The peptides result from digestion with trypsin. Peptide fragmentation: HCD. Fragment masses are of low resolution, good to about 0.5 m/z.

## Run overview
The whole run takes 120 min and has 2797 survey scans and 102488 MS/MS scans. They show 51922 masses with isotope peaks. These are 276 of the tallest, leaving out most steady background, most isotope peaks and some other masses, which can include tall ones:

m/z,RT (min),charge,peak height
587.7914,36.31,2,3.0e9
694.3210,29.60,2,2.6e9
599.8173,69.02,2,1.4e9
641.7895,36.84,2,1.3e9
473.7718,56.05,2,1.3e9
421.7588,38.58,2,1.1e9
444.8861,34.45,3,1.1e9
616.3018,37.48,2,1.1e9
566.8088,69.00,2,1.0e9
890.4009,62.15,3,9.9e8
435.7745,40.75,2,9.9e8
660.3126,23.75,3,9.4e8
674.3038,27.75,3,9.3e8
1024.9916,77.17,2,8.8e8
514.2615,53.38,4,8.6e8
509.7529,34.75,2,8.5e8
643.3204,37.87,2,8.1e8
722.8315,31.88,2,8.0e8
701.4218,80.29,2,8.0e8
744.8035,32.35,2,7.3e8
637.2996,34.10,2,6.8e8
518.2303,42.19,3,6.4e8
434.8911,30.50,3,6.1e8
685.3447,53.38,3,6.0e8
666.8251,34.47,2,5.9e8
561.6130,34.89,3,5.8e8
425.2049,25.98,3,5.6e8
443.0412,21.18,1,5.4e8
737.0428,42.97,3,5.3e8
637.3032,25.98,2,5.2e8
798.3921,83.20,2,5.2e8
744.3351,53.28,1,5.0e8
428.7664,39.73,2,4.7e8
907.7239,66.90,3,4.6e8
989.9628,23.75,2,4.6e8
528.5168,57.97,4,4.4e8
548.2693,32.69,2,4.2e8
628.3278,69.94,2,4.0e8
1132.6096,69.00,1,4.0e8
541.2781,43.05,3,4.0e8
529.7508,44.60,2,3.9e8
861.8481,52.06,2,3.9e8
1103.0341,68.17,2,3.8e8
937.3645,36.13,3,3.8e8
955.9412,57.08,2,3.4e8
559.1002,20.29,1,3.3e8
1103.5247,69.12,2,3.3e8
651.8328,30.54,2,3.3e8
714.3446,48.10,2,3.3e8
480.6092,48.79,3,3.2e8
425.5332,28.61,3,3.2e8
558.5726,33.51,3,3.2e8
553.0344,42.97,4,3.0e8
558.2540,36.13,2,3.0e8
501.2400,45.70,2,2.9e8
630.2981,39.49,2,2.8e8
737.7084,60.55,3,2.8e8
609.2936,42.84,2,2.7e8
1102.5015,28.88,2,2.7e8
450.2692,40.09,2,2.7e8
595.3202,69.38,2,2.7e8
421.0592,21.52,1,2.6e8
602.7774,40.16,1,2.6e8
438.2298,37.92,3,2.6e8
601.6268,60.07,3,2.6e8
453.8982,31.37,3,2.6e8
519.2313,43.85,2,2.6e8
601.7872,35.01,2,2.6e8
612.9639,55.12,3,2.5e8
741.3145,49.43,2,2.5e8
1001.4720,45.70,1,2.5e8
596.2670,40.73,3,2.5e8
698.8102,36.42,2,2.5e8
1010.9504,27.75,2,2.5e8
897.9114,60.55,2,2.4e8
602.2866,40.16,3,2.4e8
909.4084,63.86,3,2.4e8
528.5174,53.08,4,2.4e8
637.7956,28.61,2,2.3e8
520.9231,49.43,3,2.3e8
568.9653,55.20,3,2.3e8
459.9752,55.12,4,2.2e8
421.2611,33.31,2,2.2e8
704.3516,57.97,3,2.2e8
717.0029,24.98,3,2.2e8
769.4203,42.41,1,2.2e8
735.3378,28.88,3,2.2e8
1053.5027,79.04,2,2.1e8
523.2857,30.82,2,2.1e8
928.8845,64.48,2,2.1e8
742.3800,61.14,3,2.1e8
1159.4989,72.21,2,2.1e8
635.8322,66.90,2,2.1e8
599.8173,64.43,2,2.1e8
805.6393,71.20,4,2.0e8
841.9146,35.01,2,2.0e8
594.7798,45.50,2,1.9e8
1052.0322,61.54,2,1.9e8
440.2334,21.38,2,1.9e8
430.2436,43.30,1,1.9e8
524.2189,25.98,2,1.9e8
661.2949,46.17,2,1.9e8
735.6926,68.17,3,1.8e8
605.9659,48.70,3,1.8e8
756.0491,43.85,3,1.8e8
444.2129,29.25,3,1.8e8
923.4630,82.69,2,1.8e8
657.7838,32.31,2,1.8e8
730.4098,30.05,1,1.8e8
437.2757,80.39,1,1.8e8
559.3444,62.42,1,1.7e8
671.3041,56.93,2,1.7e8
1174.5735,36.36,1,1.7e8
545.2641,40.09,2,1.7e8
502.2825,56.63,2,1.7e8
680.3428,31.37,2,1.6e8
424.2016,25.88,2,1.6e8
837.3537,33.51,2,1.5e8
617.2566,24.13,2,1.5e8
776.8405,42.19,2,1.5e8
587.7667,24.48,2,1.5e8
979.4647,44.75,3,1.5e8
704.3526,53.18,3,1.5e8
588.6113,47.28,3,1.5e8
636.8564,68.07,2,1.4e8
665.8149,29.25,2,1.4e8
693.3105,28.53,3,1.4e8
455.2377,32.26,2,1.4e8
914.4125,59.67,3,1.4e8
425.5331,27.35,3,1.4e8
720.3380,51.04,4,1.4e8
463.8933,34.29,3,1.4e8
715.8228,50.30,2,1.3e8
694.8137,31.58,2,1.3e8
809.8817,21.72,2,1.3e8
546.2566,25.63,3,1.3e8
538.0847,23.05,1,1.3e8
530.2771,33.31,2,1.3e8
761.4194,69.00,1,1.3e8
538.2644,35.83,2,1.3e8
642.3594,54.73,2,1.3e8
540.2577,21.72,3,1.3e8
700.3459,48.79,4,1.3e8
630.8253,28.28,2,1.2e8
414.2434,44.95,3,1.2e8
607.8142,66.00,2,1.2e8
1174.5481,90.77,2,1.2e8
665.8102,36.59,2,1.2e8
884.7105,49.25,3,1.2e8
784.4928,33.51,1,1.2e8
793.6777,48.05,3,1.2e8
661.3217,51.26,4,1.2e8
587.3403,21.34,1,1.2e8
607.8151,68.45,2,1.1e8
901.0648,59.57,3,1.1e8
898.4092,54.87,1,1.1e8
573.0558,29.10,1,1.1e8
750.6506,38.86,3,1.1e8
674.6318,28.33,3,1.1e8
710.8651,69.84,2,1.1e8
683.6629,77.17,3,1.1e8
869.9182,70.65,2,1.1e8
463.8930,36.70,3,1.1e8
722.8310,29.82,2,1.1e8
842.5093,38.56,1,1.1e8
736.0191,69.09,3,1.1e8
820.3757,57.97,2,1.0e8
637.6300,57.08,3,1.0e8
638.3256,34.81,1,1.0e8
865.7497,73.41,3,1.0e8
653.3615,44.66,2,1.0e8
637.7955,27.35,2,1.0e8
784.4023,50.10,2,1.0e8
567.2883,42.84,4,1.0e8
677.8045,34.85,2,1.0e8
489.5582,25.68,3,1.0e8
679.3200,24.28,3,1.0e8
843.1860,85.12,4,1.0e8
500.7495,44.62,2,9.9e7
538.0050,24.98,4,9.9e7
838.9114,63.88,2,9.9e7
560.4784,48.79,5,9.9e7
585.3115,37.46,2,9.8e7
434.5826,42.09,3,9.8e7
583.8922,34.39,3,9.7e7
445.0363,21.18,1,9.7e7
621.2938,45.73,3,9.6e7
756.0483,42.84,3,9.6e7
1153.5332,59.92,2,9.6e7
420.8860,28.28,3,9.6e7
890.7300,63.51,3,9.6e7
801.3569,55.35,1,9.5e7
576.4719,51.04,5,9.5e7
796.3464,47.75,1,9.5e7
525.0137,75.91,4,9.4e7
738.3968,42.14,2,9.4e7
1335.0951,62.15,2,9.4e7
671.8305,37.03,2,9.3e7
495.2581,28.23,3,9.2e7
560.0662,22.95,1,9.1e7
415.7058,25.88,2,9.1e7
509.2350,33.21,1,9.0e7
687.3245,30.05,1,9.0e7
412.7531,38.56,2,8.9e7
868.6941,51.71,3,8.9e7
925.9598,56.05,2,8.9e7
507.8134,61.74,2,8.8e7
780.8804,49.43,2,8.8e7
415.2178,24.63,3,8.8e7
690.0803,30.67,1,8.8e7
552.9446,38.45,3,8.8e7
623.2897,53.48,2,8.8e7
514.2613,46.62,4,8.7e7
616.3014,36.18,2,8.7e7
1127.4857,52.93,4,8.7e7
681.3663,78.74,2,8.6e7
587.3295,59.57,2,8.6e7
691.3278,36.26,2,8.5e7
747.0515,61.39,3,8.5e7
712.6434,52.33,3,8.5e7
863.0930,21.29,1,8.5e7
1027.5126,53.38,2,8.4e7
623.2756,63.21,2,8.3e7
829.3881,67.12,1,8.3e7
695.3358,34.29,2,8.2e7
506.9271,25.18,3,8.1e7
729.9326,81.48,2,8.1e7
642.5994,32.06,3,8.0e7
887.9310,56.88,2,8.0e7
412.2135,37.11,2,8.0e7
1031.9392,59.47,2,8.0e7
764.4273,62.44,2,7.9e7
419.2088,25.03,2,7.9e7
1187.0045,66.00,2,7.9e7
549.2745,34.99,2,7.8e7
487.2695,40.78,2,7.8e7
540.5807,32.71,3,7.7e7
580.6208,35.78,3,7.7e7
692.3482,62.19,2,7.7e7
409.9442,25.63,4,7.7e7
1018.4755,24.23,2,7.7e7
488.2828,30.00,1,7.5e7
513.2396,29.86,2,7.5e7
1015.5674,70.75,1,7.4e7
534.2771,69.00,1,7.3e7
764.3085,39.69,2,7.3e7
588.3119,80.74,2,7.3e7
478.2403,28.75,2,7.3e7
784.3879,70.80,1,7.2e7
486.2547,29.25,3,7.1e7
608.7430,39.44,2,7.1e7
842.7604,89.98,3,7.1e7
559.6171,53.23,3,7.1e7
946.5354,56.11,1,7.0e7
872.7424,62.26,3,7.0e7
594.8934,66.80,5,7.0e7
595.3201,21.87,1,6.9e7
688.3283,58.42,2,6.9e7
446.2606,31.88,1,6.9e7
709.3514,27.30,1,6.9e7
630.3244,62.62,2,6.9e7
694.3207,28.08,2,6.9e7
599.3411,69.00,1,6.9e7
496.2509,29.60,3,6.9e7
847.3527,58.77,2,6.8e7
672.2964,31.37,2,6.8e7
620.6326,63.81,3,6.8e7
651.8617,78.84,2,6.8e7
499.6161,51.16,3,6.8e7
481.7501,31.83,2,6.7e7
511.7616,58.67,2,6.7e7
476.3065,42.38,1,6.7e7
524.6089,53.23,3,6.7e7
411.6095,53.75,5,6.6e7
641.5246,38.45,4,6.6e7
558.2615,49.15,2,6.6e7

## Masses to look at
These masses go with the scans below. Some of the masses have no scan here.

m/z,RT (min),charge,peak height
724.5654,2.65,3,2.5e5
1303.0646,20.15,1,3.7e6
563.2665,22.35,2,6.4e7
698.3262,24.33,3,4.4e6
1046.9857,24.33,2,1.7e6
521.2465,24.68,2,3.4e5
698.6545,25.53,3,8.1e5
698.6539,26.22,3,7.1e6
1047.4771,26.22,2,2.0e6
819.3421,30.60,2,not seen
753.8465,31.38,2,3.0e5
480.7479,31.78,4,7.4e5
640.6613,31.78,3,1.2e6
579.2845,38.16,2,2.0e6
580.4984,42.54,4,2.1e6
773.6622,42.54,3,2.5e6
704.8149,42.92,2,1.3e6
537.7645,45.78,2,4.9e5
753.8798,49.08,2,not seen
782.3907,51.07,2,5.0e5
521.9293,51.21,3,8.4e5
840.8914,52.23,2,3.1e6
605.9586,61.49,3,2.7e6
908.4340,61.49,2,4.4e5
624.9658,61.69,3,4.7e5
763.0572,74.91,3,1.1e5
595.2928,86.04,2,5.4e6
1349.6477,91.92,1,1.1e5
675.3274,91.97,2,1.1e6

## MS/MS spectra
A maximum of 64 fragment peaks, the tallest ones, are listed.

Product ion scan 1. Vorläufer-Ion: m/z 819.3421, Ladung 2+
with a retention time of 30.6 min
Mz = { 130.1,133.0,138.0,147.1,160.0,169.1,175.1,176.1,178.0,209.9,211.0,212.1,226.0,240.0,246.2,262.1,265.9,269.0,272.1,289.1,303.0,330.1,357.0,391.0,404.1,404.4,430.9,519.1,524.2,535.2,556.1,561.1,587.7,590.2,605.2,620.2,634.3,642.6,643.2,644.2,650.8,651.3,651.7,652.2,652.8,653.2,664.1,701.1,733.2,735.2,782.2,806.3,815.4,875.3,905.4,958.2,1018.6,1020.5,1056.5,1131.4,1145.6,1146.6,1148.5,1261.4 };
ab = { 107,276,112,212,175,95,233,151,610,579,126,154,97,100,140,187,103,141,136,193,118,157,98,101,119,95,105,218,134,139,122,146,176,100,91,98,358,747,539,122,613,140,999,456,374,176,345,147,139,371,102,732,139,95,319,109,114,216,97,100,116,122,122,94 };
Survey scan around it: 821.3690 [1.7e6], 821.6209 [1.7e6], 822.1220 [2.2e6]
First choice: VDDC(+57.02)QDVAAEC(+57.02)EVK (prob. 0.99)
Explained peaks:
130.1 → y1-17
147.1 → y1
246.2 → y2
330.1 → b3
535.2 → y4
590.2 → a5
664.1 → y5
733.2 → b6
735.2 → y6
806.3 → y7
815.4 → b7-17
875.3 → a8
905.4 → y8
1020.5 → y9
1148.5 → y10

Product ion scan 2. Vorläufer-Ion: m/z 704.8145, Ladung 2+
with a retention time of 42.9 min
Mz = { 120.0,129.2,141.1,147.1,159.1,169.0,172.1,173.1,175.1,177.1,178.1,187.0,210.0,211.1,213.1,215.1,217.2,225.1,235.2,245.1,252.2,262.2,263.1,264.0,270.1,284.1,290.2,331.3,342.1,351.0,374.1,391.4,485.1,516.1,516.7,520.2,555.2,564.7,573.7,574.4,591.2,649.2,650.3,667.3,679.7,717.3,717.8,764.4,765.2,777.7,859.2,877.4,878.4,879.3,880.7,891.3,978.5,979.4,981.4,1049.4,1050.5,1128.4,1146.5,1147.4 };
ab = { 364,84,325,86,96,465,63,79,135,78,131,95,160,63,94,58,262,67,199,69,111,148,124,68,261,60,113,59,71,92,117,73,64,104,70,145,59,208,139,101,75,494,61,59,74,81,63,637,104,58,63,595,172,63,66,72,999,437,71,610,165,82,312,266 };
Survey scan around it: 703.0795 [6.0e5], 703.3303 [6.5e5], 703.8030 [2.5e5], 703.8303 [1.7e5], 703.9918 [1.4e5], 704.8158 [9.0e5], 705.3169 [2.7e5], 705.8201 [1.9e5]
First choice: FDPATLDEEESR (prob. 0.99)
Explained peaks:
175.1 → y1
235.2 → a2
262.2 → y2
342.1 → b3-18
391.4 → y3
520.2 → y4
573.7 → y10^2
649.2 → y5
650.3 → y5 iso1
764.4 → y6
765.2 → y6 iso1
877.4 → y7
878.4 → y7 iso1
978.5 → y8
979.4 → y8 iso1
1049.4 → y9
1050.5 → y9 iso1
1146.5 → y10

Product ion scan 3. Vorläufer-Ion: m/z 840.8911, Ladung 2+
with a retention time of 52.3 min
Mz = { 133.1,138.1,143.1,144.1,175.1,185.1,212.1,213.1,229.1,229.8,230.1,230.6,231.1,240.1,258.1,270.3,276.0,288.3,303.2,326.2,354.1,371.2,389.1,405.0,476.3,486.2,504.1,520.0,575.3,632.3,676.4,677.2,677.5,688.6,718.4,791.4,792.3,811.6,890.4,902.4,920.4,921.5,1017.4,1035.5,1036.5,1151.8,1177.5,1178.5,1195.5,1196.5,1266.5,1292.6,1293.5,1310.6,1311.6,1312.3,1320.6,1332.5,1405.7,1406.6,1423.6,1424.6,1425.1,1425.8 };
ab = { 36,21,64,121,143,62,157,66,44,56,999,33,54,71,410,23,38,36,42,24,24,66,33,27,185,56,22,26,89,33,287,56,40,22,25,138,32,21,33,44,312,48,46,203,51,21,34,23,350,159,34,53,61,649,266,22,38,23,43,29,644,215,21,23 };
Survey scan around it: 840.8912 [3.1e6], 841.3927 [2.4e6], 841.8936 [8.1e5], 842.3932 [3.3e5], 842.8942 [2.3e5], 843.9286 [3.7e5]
First choice: (+57.02)-SLLDC(+57.02)DEDTVSTIR (prob. 0.55)
Explained peaks:
175.1 → y1
230.1 → a2
240.1 → b2-18
258.1 → b2
288.3 → y2
389.1 → y3
476.3 → y4
486.2 → b4
575.3 → y5
676.4 → y6
791.4 → y7
792.3 → y7 iso1
890.4 → b7
902.4 → y8-18
920.4 → y8
921.5 → y8 iso1
1017.4 → y9-18
1035.5 → y9
1036.5 → y9 iso1
1195.5 → y10
1196.5 → y10 iso1
1293.5 → y11-17
1310.6 → y11
1311.6 → y11 iso1
1405.7 → y12-18
1423.6 → y12
1424.6 → y12 iso1

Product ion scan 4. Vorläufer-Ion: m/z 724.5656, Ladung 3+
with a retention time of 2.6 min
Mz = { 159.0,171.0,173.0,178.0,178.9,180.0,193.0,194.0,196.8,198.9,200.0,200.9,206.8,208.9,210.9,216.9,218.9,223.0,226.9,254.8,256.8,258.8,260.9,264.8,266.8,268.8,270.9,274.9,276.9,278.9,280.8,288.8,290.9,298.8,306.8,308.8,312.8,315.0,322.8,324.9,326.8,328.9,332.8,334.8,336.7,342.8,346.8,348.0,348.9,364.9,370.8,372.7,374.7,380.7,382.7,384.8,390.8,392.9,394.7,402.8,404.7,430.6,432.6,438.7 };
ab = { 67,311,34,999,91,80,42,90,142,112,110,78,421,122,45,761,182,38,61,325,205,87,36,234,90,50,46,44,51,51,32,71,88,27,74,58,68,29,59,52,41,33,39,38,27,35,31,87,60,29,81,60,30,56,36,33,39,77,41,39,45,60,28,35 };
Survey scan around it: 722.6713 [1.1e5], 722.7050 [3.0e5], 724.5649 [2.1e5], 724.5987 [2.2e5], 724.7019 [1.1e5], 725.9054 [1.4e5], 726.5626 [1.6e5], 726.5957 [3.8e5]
First choice: unidentified

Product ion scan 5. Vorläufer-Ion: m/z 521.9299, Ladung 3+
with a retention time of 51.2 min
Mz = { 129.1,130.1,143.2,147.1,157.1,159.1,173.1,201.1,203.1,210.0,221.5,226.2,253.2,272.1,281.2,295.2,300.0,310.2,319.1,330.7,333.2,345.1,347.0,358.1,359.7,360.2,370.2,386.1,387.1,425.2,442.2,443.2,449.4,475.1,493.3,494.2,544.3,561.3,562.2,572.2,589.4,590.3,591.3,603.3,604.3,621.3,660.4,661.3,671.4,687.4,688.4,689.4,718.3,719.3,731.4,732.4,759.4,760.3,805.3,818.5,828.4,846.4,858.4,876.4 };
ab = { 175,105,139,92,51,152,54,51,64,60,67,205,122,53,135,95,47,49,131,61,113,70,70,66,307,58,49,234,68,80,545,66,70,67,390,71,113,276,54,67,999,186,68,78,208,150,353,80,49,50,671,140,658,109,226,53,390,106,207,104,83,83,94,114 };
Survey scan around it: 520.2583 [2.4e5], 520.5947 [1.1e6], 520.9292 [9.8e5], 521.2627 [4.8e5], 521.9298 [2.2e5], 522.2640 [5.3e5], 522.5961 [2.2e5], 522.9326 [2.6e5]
First choice: (+57.02)-LRDFVASPQC(+57.02)WK (prob. 0.70)
Explained peaks:
129.1 → y1-18
143.2 → a1
147.1 → y1
159.1 → imm W
295.2 → b4^2
310.2 → b2-17
333.2 → y2
359.7 → y5^2
425.2 → b3-17
442.2 → b3
443.2 → b3 iso1
493.3 → y3
494.2 → y3 iso1
589.4 → b4
590.3 → b4 iso1
603.3 → y4-18
604.3 → y4-17
621.3 → y4
660.4 → a5
671.4 → b5-17
688.4 → b5
689.4 → b5 iso1
718.3 → y5
719.3 → y5 iso1
759.4 → b6
760.3 → b6 iso1
805.3 → y6
828.4 → b7-18
846.4 → b7
858.4 → y7-18
876.4 → y7

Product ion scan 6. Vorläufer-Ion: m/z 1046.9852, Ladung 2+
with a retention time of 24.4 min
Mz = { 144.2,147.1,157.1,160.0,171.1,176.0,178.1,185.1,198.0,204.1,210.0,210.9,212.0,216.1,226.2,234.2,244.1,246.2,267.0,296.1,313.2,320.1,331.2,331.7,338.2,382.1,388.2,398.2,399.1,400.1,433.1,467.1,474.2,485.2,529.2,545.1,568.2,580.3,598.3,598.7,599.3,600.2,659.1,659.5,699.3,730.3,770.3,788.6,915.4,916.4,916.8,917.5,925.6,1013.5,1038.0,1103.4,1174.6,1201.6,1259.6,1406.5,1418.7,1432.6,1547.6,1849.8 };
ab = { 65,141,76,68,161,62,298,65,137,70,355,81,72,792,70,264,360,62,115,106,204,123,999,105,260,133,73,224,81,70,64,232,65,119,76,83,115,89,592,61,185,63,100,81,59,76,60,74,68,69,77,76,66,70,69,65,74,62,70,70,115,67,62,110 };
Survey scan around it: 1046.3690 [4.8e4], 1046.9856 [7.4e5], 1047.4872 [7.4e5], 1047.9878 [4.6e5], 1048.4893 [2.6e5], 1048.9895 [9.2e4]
First choice: NSVSSEETDDNKQNTLPSK (prob. 0.90)
Explained peaks:
147.1 → y1
185.1 → b2-17
216.1 → y2-18
234.2 → y2
313.2 → y3-18
331.2 → y3
388.2 → b4
545.1 → y5
659.1 → y6
770.3 → y7-17
915.4 → y8
1038.0 → parent-18^2
1259.6 → y11

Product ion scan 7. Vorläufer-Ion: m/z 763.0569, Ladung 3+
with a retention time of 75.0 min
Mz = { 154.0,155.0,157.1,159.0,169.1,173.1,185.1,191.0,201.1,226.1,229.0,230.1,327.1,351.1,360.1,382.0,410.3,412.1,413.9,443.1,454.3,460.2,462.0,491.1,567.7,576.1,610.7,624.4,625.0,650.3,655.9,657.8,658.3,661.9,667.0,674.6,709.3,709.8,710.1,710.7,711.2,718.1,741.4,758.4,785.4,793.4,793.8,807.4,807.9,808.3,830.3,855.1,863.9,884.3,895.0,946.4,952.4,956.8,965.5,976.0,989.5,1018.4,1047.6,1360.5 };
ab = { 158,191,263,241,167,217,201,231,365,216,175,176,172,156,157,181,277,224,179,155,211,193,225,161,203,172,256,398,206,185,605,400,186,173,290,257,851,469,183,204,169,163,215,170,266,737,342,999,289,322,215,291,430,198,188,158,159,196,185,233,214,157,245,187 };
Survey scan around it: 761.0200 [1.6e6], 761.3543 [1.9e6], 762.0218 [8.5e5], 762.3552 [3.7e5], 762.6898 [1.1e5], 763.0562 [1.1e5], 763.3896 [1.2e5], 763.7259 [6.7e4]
First choice: ERGPEEEHLGILGPVIAAEVGD (prob. 0.90)
Explained peaks:
173.1 → y2-18
191.0 → y2
567.7 → b10^2
624.4 → b11^2
674.6 → y7
709.3 → b13^2
758.4 → b14^2
807.4 → b15^2
855.1 → b16-18^2
863.9 → b16^2
946.4 → b8-18
1360.5 → b12

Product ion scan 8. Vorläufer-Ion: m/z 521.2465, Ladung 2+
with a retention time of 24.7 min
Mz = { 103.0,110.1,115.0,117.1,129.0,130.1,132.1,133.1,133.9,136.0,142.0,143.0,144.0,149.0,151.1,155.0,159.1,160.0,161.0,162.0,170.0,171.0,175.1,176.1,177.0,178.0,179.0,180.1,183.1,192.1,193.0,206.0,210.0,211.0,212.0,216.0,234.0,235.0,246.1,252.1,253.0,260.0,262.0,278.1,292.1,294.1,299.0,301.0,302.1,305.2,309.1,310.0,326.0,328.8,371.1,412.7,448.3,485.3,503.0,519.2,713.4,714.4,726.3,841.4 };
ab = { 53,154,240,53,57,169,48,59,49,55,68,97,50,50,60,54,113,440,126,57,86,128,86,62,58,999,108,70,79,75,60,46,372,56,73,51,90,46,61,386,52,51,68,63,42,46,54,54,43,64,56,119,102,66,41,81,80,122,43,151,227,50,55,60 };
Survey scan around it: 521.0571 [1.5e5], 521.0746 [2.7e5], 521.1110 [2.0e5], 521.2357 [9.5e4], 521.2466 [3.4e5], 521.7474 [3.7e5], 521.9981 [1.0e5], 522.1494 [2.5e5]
First choice: (+42.01)-SAQGHAWSR (prob. 0.99)
Explained peaks:
110.1 → imm H
130.1 → b1
159.1 → imm W
175.1 → y1
183.1 → b2-18
448.3 → y3
519.2 → y4
713.4 → y6
714.4 → y6 iso1
841.4 → y7

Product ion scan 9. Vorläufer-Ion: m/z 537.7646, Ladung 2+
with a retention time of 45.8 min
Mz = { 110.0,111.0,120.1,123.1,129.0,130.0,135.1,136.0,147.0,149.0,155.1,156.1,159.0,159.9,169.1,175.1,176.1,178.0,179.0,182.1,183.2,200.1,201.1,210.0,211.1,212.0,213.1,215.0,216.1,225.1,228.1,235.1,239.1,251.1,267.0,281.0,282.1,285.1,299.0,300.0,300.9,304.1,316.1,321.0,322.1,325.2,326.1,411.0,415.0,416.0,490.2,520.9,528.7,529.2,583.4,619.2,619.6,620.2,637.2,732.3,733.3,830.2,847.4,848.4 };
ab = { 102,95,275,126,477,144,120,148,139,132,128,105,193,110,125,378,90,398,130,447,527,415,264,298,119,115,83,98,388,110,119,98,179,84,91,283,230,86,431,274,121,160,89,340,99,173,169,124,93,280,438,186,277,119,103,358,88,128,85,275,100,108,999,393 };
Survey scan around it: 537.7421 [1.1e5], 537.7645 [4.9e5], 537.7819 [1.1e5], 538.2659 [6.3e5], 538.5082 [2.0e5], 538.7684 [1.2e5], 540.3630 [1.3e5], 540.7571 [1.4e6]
First choice: QVDLEWER (prob. 0.99)
Explained peaks:
159.0 → imm W
175.1 → y1
200.1 → a2
210.0 → b2-18
228.1 → b2
304.1 → y2
325.2 → b3-18
490.2 → y3
528.7 → parent-18^2
619.2 → y4
732.3 → y5
733.3 → y5 iso1
847.4 → y6
848.4 → y6 iso1

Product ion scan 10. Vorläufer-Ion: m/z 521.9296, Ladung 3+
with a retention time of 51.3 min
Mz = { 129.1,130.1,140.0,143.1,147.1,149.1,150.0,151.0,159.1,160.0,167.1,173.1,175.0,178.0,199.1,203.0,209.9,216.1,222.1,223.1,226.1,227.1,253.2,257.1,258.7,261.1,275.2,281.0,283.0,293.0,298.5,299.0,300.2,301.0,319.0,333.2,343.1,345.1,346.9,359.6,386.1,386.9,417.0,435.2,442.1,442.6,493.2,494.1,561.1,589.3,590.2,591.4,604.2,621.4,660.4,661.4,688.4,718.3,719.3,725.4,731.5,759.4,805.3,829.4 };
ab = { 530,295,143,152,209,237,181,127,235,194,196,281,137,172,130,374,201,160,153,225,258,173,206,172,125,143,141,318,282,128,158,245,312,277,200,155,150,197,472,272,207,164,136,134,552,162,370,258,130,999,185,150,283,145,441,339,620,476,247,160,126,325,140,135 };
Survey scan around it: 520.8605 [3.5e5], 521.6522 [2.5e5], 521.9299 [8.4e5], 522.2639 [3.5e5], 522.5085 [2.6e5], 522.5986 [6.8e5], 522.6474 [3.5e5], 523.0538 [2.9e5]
First choice: LRD(+57.02)FVASPQC(+57.02)WK (prob. 0.35); or (+57.02)-LRDFVASPQC(+57.02)WK (prob. 0.35)
Explained peaks (best match):
129.1 → y1-18
147.1 → y1
159.1 → imm W
167.1 → y2^2
333.2 → y2
442.1 → b3
493.2 → y3
589.3 → b4
590.2 → b4 iso1
604.2 → y4-17
621.4 → y4
660.4 → a5
688.4 → b5
718.3 → y5
719.3 → y5 iso1
759.4 → b6
805.3 → y6

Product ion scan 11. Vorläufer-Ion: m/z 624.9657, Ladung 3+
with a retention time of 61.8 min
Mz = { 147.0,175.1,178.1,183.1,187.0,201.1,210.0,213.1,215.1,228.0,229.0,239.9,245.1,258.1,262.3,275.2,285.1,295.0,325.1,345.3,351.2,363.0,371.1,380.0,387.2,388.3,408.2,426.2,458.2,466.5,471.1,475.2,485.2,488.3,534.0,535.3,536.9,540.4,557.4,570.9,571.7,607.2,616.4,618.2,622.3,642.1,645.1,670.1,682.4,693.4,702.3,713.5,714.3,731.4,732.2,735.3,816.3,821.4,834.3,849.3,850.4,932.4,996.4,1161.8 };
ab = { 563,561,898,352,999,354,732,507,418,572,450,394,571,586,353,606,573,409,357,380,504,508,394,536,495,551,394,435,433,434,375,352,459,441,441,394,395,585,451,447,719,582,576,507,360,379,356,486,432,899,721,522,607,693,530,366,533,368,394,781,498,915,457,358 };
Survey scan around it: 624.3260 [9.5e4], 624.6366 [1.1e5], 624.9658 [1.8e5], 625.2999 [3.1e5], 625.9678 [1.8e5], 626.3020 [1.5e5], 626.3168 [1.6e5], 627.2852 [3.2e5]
First choice: KEDEEED(+57.02)PLDQLISR (prob. 0.30); or KEDEE(+57.02)EDPLDQLISR (prob. 0.10); or KEDEEE(+57.02)DPLDQLISR (prob. 0.10); or KEDE(+57.02)EEDPLDQLISR (prob. 0.05)
Explained peaks (best match):
175.1 → y1
258.1 → b2
345.3 → a3
471.1 → y8^2
488.3 → y4
557.4 → y9^2
571.7 → b9^2
616.4 → y5
622.3 → y10^2
693.4 → b11^2
731.4 → y6
932.4 → b7

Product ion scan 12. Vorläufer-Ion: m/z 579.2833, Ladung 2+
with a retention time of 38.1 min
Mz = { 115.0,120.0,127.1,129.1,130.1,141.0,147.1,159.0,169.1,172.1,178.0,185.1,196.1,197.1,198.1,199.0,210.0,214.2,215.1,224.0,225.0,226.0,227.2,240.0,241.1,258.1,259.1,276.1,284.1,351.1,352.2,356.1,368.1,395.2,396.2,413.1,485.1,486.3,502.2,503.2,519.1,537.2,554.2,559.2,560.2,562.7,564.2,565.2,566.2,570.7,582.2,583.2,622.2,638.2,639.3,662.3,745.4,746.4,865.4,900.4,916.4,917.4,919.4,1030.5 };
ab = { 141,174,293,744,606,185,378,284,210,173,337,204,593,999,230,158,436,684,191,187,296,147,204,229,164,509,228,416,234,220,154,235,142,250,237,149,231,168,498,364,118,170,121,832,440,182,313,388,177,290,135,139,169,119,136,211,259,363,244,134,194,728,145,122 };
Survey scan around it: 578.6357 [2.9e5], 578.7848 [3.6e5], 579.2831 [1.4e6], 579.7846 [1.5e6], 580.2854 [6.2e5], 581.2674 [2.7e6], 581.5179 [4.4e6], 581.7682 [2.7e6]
First choice: QLGNWGPEEK (prob. 0.99)
Explained peaks:
129.1 → y1-18
147.1 → y1
159.0 → imm W
214.2 → a2
224.0 → b2-18
225.0 → b2-17
258.1 → y2-18
276.1 → y2
395.2 → b4-18
413.1 → b4
485.1 → y4-17
502.2 → y4
559.2 → y5
582.2 → b5-17
638.2 → b6-18
639.3 → b6-17
745.4 → y6
865.4 → b8-17
916.4 → y8

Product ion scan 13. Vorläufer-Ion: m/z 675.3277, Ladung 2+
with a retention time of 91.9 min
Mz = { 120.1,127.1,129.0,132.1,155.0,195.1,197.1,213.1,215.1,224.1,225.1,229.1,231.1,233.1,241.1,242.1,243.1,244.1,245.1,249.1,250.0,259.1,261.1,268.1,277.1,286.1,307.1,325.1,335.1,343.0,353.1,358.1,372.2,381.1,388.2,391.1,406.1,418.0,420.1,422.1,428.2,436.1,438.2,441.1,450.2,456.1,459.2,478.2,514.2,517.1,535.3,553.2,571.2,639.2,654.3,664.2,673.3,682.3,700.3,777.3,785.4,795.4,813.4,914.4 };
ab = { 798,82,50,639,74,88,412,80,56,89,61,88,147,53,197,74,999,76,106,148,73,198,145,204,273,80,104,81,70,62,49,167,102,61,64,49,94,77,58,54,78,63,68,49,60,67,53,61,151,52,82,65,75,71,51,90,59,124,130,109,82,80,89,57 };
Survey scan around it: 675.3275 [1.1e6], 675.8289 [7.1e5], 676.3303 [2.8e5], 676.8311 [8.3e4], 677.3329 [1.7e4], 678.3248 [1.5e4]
First choice: GPSTLDELFEEL (prob. 0.99)
Explained peaks:
120.1 → imm F
127.1 → a2
132.1 → y1
155.0 → b2
224.1 → b3-18
243.1 → y2-18
261.1 → y2
325.1 → b4-18
343.0 → b4
372.2 → y3-18
428.2 → a5
438.2 → b5-18
456.1 → b5
553.2 → b6-18
571.2 → b6
682.3 → b7-18
700.3 → b7
785.4 → a8
795.4 → b8-18
813.4 → b8

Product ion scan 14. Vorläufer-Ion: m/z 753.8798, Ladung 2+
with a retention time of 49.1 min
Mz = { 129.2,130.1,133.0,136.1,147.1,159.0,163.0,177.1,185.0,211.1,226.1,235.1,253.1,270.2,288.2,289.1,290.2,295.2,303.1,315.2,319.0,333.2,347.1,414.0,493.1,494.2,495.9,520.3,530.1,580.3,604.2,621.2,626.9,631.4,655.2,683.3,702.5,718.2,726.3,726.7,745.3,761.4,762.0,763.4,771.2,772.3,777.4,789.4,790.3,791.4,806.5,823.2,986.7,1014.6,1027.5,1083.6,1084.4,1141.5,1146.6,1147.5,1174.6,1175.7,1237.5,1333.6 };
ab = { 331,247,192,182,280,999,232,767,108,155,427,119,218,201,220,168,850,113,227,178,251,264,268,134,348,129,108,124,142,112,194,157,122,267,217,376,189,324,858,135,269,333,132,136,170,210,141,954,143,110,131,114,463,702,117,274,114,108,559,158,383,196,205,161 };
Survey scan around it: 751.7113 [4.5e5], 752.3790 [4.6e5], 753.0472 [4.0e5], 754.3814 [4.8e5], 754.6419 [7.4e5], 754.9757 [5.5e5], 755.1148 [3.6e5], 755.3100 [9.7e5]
First choice: LRDFVASPQC(+57.02)WK (prob. 0.99)
Explained peaks:
129.2 → y1-18
147.1 → y1
159.0 → imm W
253.1 → b2-17
270.2 → b2
315.2 → y2-18
333.2 → y2
493.1 → y3
494.2 → y3 iso1
604.2 → y4-17
621.2 → y4
631.4 → b5
702.5 → b6
718.2 → y5
772.3 → b7-17
789.4 → b7
790.3 → b7 iso1
1014.6 → b9
1174.6 → b10
1175.7 → b10 iso1
1237.5 → y10

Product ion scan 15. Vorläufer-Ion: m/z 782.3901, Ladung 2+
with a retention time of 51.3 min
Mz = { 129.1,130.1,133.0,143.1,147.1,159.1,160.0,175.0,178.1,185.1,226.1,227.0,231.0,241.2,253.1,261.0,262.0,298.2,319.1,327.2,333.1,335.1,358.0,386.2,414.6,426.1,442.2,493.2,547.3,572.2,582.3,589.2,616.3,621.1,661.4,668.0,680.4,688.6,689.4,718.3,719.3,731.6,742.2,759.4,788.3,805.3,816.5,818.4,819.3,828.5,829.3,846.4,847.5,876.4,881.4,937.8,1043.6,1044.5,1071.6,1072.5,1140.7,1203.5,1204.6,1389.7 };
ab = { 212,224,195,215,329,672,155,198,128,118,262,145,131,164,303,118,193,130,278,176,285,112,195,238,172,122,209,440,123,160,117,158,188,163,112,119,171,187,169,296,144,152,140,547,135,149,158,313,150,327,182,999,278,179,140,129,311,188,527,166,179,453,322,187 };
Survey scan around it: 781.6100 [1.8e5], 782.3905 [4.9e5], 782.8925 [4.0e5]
Relative to scan 14, this peptide measures about 57.02 Da heavier. The peaks in common include that scan's y1, y2, y3 and y5. Shifted by that mass: scan 14's b2 to 327.2, b6 to 759.4, b7 to 846.4, b9 to 1071.6.
First choice: (+57.02)-LRDFVASPQC(+57.02)WK (prob. 0.50); or LRD(+57.02)FVASPQC(+57.02)WK (prob. 0.15)
Explained peaks (best match):
129.1 → y1-18
130.1 → y1-17
143.1 → a1
147.1 → y1
159.1 → imm W
327.2 → b2
333.1 → y2
442.2 → b3
493.2 → y3
572.2 → b4-17
589.2 → b4
616.3 → b10^2
688.6 → y11-18^2 or b5
718.3 → y5
719.3 → y5 iso1
759.4 → b6
788.3 → y6-17
805.3 → y6
828.5 → b7-18
846.4 → b7
847.5 → b7 iso1
876.4 → y7
1043.6 → a9
1071.6 → b9
1072.5 → b9 iso1
1389.7 → a11

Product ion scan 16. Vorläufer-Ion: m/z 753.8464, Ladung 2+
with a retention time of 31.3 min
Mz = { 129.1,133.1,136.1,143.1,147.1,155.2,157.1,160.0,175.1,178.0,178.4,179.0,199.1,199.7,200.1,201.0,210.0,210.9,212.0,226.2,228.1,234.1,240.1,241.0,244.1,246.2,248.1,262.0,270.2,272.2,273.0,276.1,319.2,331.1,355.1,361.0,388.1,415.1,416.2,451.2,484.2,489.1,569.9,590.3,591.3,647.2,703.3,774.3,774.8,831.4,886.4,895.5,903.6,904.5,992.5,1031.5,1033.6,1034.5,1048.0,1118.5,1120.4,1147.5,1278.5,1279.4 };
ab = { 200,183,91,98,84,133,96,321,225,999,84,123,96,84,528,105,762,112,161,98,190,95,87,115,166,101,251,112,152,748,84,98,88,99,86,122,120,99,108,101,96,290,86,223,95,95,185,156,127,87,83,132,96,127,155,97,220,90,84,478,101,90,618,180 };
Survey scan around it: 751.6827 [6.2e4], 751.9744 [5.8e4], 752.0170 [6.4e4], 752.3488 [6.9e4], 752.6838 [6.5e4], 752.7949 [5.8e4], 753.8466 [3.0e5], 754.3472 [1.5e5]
First choice: SC(+57.02)IITDSQTNDPR (prob. 0.60)
Explained peaks:
157.1 → y1-18
175.1 → y1
248.1 → b2
272.2 → y2
361.0 → b3
484.2 → y4-17
1033.6 → y9
1034.5 → y9 iso1
1120.4 → b10

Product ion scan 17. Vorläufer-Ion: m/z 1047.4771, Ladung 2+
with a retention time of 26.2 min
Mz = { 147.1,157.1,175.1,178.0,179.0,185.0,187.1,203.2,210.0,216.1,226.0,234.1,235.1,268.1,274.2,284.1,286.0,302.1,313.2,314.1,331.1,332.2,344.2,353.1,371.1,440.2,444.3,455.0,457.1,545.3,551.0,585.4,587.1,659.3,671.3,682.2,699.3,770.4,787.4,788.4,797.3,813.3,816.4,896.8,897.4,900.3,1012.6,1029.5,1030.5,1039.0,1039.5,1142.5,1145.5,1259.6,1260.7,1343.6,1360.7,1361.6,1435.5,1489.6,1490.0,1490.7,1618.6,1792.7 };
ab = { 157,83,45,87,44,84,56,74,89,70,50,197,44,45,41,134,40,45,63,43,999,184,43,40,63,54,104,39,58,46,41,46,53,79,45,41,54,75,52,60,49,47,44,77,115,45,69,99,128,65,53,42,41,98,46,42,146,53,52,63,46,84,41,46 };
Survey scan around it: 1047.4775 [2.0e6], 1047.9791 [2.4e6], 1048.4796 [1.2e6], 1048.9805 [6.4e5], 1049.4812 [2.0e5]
Relative to scan 6, this peptide measures about 0.98 Da heavier. Shared peaks include that scan's y1, y2, y3, y5, y6 and y11.
First choice: N(+0.98)SVSSEETDDNKQNTLPSK (prob. 0.95)
Explained peaks:
147.1 → y1
175.1 → a2
185.0 → b2-18
203.2 → b2
216.1 → y2-18
234.1 → y2
274.2 → a3
284.1 → b3-18
302.1 → b3
313.2 → y3-18
331.1 → y3
371.1 → b4-18
444.3 → y4
545.3 → y5
587.1 → b6-18
659.3 → y6
770.4 → y7-17
787.4 → y7
897.4 → y8-18
1012.6 → y9-17
1029.5 → y9
1259.6 → y11
1260.7 → y11 iso1
1343.6 → y12-17
1360.7 → y12
1361.6 → y12 iso1
1435.5 → b13
1489.6 → y13
1618.6 → y14
1792.7 → y16

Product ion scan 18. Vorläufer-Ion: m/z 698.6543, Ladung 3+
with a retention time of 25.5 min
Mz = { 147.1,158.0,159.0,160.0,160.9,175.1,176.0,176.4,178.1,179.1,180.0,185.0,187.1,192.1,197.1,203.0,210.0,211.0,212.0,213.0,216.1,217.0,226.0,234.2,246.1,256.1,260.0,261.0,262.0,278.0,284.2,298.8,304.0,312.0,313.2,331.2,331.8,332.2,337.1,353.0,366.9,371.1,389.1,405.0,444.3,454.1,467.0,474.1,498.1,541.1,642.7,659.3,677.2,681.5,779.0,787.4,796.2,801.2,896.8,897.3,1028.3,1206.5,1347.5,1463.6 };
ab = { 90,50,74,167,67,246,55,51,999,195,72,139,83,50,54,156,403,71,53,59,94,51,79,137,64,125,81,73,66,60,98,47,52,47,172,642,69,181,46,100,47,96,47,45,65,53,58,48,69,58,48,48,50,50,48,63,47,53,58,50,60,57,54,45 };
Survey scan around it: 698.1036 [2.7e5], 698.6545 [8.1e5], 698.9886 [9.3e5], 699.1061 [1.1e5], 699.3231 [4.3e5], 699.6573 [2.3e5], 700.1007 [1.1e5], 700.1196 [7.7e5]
Same neutral mass as scan 17, at another charge. Recurring here: scan 17's b2, y1, y2, y3, y4, y6 and y7.
First choice: N(+0.98)SVSSEETDDNKQNTLPSK (prob. 0.98)
Explained peaks:
147.1 → y1
175.1 → a2
185.0 → b2-18
203.0 → b2
216.1 → y2-18
234.2 → y2
284.2 → b3-18
313.2 → y3-18
331.2 → y3
371.1 → b4-18
389.1 → b4
444.3 → y4
659.3 → y6
787.4 → y7
896.8 → y16^2

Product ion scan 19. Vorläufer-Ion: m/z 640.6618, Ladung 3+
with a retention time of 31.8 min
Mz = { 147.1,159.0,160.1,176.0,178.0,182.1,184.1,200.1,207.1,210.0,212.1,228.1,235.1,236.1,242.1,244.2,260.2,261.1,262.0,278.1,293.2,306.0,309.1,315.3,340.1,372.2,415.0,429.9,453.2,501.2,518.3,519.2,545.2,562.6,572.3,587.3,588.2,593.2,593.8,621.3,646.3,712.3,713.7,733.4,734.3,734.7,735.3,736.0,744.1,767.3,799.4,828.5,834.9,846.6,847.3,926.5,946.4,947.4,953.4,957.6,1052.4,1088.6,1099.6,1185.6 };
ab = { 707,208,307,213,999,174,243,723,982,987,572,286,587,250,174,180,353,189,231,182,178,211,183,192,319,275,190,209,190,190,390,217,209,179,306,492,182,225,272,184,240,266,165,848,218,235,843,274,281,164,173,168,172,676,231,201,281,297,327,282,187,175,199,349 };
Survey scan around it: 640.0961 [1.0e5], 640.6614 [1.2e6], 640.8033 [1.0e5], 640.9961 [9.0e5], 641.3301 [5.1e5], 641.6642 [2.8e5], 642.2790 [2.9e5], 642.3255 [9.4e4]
First choice: YAAKEGDPNQLSKEELK (prob. 0.99)
Explained peaks:
147.1 → y1
207.1 → a2
235.1 → b2
260.2 → y2
278.1 → a3
306.0 → b3
372.2 → y3-17
518.3 → y4
545.2 → b5-18 or y9^2
593.8 → y10^2
646.3 → y5
733.4 → y6
734.3 → y6 iso1
735.3 → b7
744.1 → y13^2
828.5 → y7-18
846.6 → y7
946.4 → b9
1088.6 → y9
1185.6 → y10

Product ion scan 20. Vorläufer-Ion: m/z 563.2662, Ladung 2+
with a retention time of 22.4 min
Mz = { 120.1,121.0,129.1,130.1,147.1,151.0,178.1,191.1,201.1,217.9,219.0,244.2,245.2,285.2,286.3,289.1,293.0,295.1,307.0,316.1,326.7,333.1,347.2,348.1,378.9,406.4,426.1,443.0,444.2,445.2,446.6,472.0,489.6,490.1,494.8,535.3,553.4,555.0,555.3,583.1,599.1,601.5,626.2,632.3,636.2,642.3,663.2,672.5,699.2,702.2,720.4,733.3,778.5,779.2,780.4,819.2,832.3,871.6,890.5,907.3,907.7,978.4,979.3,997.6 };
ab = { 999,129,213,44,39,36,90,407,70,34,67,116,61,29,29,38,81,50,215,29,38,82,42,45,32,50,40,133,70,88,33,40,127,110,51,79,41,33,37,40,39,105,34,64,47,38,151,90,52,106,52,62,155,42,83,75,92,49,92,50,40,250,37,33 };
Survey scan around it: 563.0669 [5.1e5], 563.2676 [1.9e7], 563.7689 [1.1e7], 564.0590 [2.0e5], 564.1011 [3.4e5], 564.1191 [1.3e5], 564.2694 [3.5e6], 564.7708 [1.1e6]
First choice: FAEDKEVC(+57.02)K (prob. 0.99)
Explained peaks:
129.1 → y1-18
147.1 → y1
191.1 → a2
201.1 → b2-18
219.0 → b2
289.1 → y2-18
307.0 → y2
348.1 → b3
445.2 → b4-18 or y7-18^2
489.6 → y8^2
663.2 → y5
702.2 → b6-18
720.4 → b6
778.5 → y6
819.2 → b7
907.3 → y7
978.4 → y8

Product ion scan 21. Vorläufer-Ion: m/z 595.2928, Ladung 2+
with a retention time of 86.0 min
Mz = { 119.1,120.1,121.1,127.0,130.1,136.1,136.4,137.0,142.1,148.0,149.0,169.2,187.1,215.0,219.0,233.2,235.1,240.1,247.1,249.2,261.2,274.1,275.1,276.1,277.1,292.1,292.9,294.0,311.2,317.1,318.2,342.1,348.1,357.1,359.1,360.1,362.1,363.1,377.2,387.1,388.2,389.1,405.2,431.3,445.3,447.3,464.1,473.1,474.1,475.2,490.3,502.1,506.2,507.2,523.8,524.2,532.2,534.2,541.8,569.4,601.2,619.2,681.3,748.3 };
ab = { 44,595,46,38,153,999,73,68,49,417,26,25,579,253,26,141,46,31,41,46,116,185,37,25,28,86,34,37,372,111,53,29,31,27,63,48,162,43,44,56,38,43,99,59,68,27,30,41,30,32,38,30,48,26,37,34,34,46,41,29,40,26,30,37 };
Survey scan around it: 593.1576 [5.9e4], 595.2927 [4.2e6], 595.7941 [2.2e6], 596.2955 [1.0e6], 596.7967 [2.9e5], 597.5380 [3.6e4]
First choice: DVFLGSFLYE (prob. 0.99)
Explained peaks:
120.1 → imm F
130.1 → y1-18
136.1 → imm Y
148.0 → y1
187.1 → a2
215.0 → b2
311.2 → y2
362.1 → b3
363.1 → b3 iso1
447.3 → a4
475.2 → b4
532.2 → b5
601.2 → b6-18
619.2 → b6
748.3 → b7-18

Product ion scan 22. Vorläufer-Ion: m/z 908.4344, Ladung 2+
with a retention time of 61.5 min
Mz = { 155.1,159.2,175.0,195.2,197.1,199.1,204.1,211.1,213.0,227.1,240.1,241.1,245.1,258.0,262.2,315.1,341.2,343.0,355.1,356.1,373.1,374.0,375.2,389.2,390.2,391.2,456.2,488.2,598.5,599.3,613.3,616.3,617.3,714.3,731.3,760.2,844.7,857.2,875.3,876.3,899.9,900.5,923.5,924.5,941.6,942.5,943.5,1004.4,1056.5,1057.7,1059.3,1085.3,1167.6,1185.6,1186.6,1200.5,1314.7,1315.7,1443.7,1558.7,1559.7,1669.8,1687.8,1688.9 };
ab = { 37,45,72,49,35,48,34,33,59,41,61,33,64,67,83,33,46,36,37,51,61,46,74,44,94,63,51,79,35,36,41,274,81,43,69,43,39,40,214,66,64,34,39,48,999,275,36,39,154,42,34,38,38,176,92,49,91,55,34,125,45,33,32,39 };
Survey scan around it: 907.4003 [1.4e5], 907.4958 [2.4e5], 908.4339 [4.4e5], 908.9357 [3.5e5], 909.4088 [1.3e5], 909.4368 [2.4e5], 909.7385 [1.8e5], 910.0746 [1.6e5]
First choice: KEDEEEDPLDQLISR (prob. 0.99)
Explained peaks:
175.0 → y1
240.1 → b2-18
245.1 → y2-17
258.0 → b2
262.2 → y2
355.1 → b3-18
356.1 → b3-17
373.1 → b3
375.2 → y3
488.2 → y4
599.3 → y5-17
613.3 → b5-18
616.3 → y5
617.3 → y5 iso1
714.3 → y6-17
731.3 → y6
760.2 → b6
857.2 → b7-18
875.3 → b7
876.3 → b7 iso1
923.5 → y8-18
924.5 → y8-17
941.6 → y8
942.5 → y8 iso1
1056.5 → y9
1057.7 → y9 iso1
1167.6 → y10-18
1185.6 → y10
1186.6 → y10 iso1
1200.5 → b10
1314.7 → y11
1315.7 → y11 iso1
1443.7 → y12
1558.7 → y13
1559.7 → y13 iso1
1669.8 → y14-18
1687.8 → y14
1688.9 → y14 iso1

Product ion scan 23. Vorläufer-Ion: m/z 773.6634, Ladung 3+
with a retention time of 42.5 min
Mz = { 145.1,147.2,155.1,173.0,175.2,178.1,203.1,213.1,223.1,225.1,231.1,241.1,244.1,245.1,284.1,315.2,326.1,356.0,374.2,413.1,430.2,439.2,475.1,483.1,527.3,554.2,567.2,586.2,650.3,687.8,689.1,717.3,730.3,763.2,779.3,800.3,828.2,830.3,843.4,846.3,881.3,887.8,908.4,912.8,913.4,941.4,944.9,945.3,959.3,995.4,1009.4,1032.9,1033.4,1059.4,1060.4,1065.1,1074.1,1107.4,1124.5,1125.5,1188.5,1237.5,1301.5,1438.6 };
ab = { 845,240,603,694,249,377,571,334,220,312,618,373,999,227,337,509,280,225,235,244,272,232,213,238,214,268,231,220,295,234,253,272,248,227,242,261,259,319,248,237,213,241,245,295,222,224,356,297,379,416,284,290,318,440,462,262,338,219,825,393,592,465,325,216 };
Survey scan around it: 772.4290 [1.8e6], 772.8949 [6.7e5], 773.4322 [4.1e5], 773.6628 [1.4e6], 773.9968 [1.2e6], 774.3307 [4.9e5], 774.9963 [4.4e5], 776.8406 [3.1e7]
First choice: ATEEDFTSHIESEEM(+15.99)HDAPK (prob. 0.99)
Explained peaks:
145.1 → a2
147.2 → y1
155.1 → b2-18
173.0 → b2
244.1 → y2
284.1 → b3-18 or y5^2
315.2 → y3
413.1 → b4-18 or y4-17
430.2 → y4
567.2 → y5
763.2 → y13^2
843.4 → y7
881.3 → b8
887.8 → y15^2
944.9 → y16^2
1009.4 → y17^2
1059.4 → y9
1065.1 → y18-18^2
1074.1 → y18^2
1124.5 → y19^2
1188.5 → y10
1301.5 → y11
1438.6 → y12

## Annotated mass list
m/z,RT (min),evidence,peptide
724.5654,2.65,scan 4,no label
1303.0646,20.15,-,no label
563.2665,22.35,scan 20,FAEDKEVC(+57.02)K
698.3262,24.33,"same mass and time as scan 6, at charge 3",NSVSSEETDDNKQNTLPSK
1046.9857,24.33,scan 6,NSVSSEETDDNKQNTLPSK
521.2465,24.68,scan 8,(+42.01)-SAQGHAWSR
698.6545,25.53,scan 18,N(+0.98)SVSSEETDDNKQNTLPSK
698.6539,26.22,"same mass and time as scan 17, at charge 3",N(+0.98)SVSSEETDDNKQNTLPSK
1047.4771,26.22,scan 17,N(+0.98)SVSSEETDDNKQNTLPSK
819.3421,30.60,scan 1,VDDC(+57.02)QDVAAEC(+57.02)EVK
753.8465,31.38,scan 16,SC(+57.02)IITDSQTNDPR (uncertain)
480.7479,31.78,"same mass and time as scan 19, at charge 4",YAAKEGDPNQLSKEELK
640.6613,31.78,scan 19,YAAKEGDPNQLSKEELK
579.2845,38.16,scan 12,QLGNWGPEEK
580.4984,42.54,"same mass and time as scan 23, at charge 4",ATEEDFTSHIESEEM(+15.99)HDAPK
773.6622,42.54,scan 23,ATEEDFTSHIESEEM(+15.99)HDAPK
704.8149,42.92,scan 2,FDPATLDEEESR
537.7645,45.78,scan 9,QVDLEWER
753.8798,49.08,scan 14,LRDFVASPQC(+57.02)WK
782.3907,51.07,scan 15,(+57.02)-LRDFVASPQC(+57.02)WK (uncertain)
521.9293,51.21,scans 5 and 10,(+57.02)-LRDFVASPQC(+57.02)WK (uncertain)
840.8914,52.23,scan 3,(+57.02)-SLLDC(+57.02)DEDTVSTIR (uncertain)
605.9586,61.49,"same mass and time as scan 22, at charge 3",KEDEEEDPLDQLISR
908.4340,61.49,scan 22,KEDEEEDPLDQLISR
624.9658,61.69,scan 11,KEDEEED(+57.02)PLDQLISR (only a guess)
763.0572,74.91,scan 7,ERGPEEEHLGILGPVIAAEVGD
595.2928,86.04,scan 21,DVFLGSFLYE
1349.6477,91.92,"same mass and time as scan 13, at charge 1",GPSTLDELFEEL
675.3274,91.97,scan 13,GPSTLDELFEEL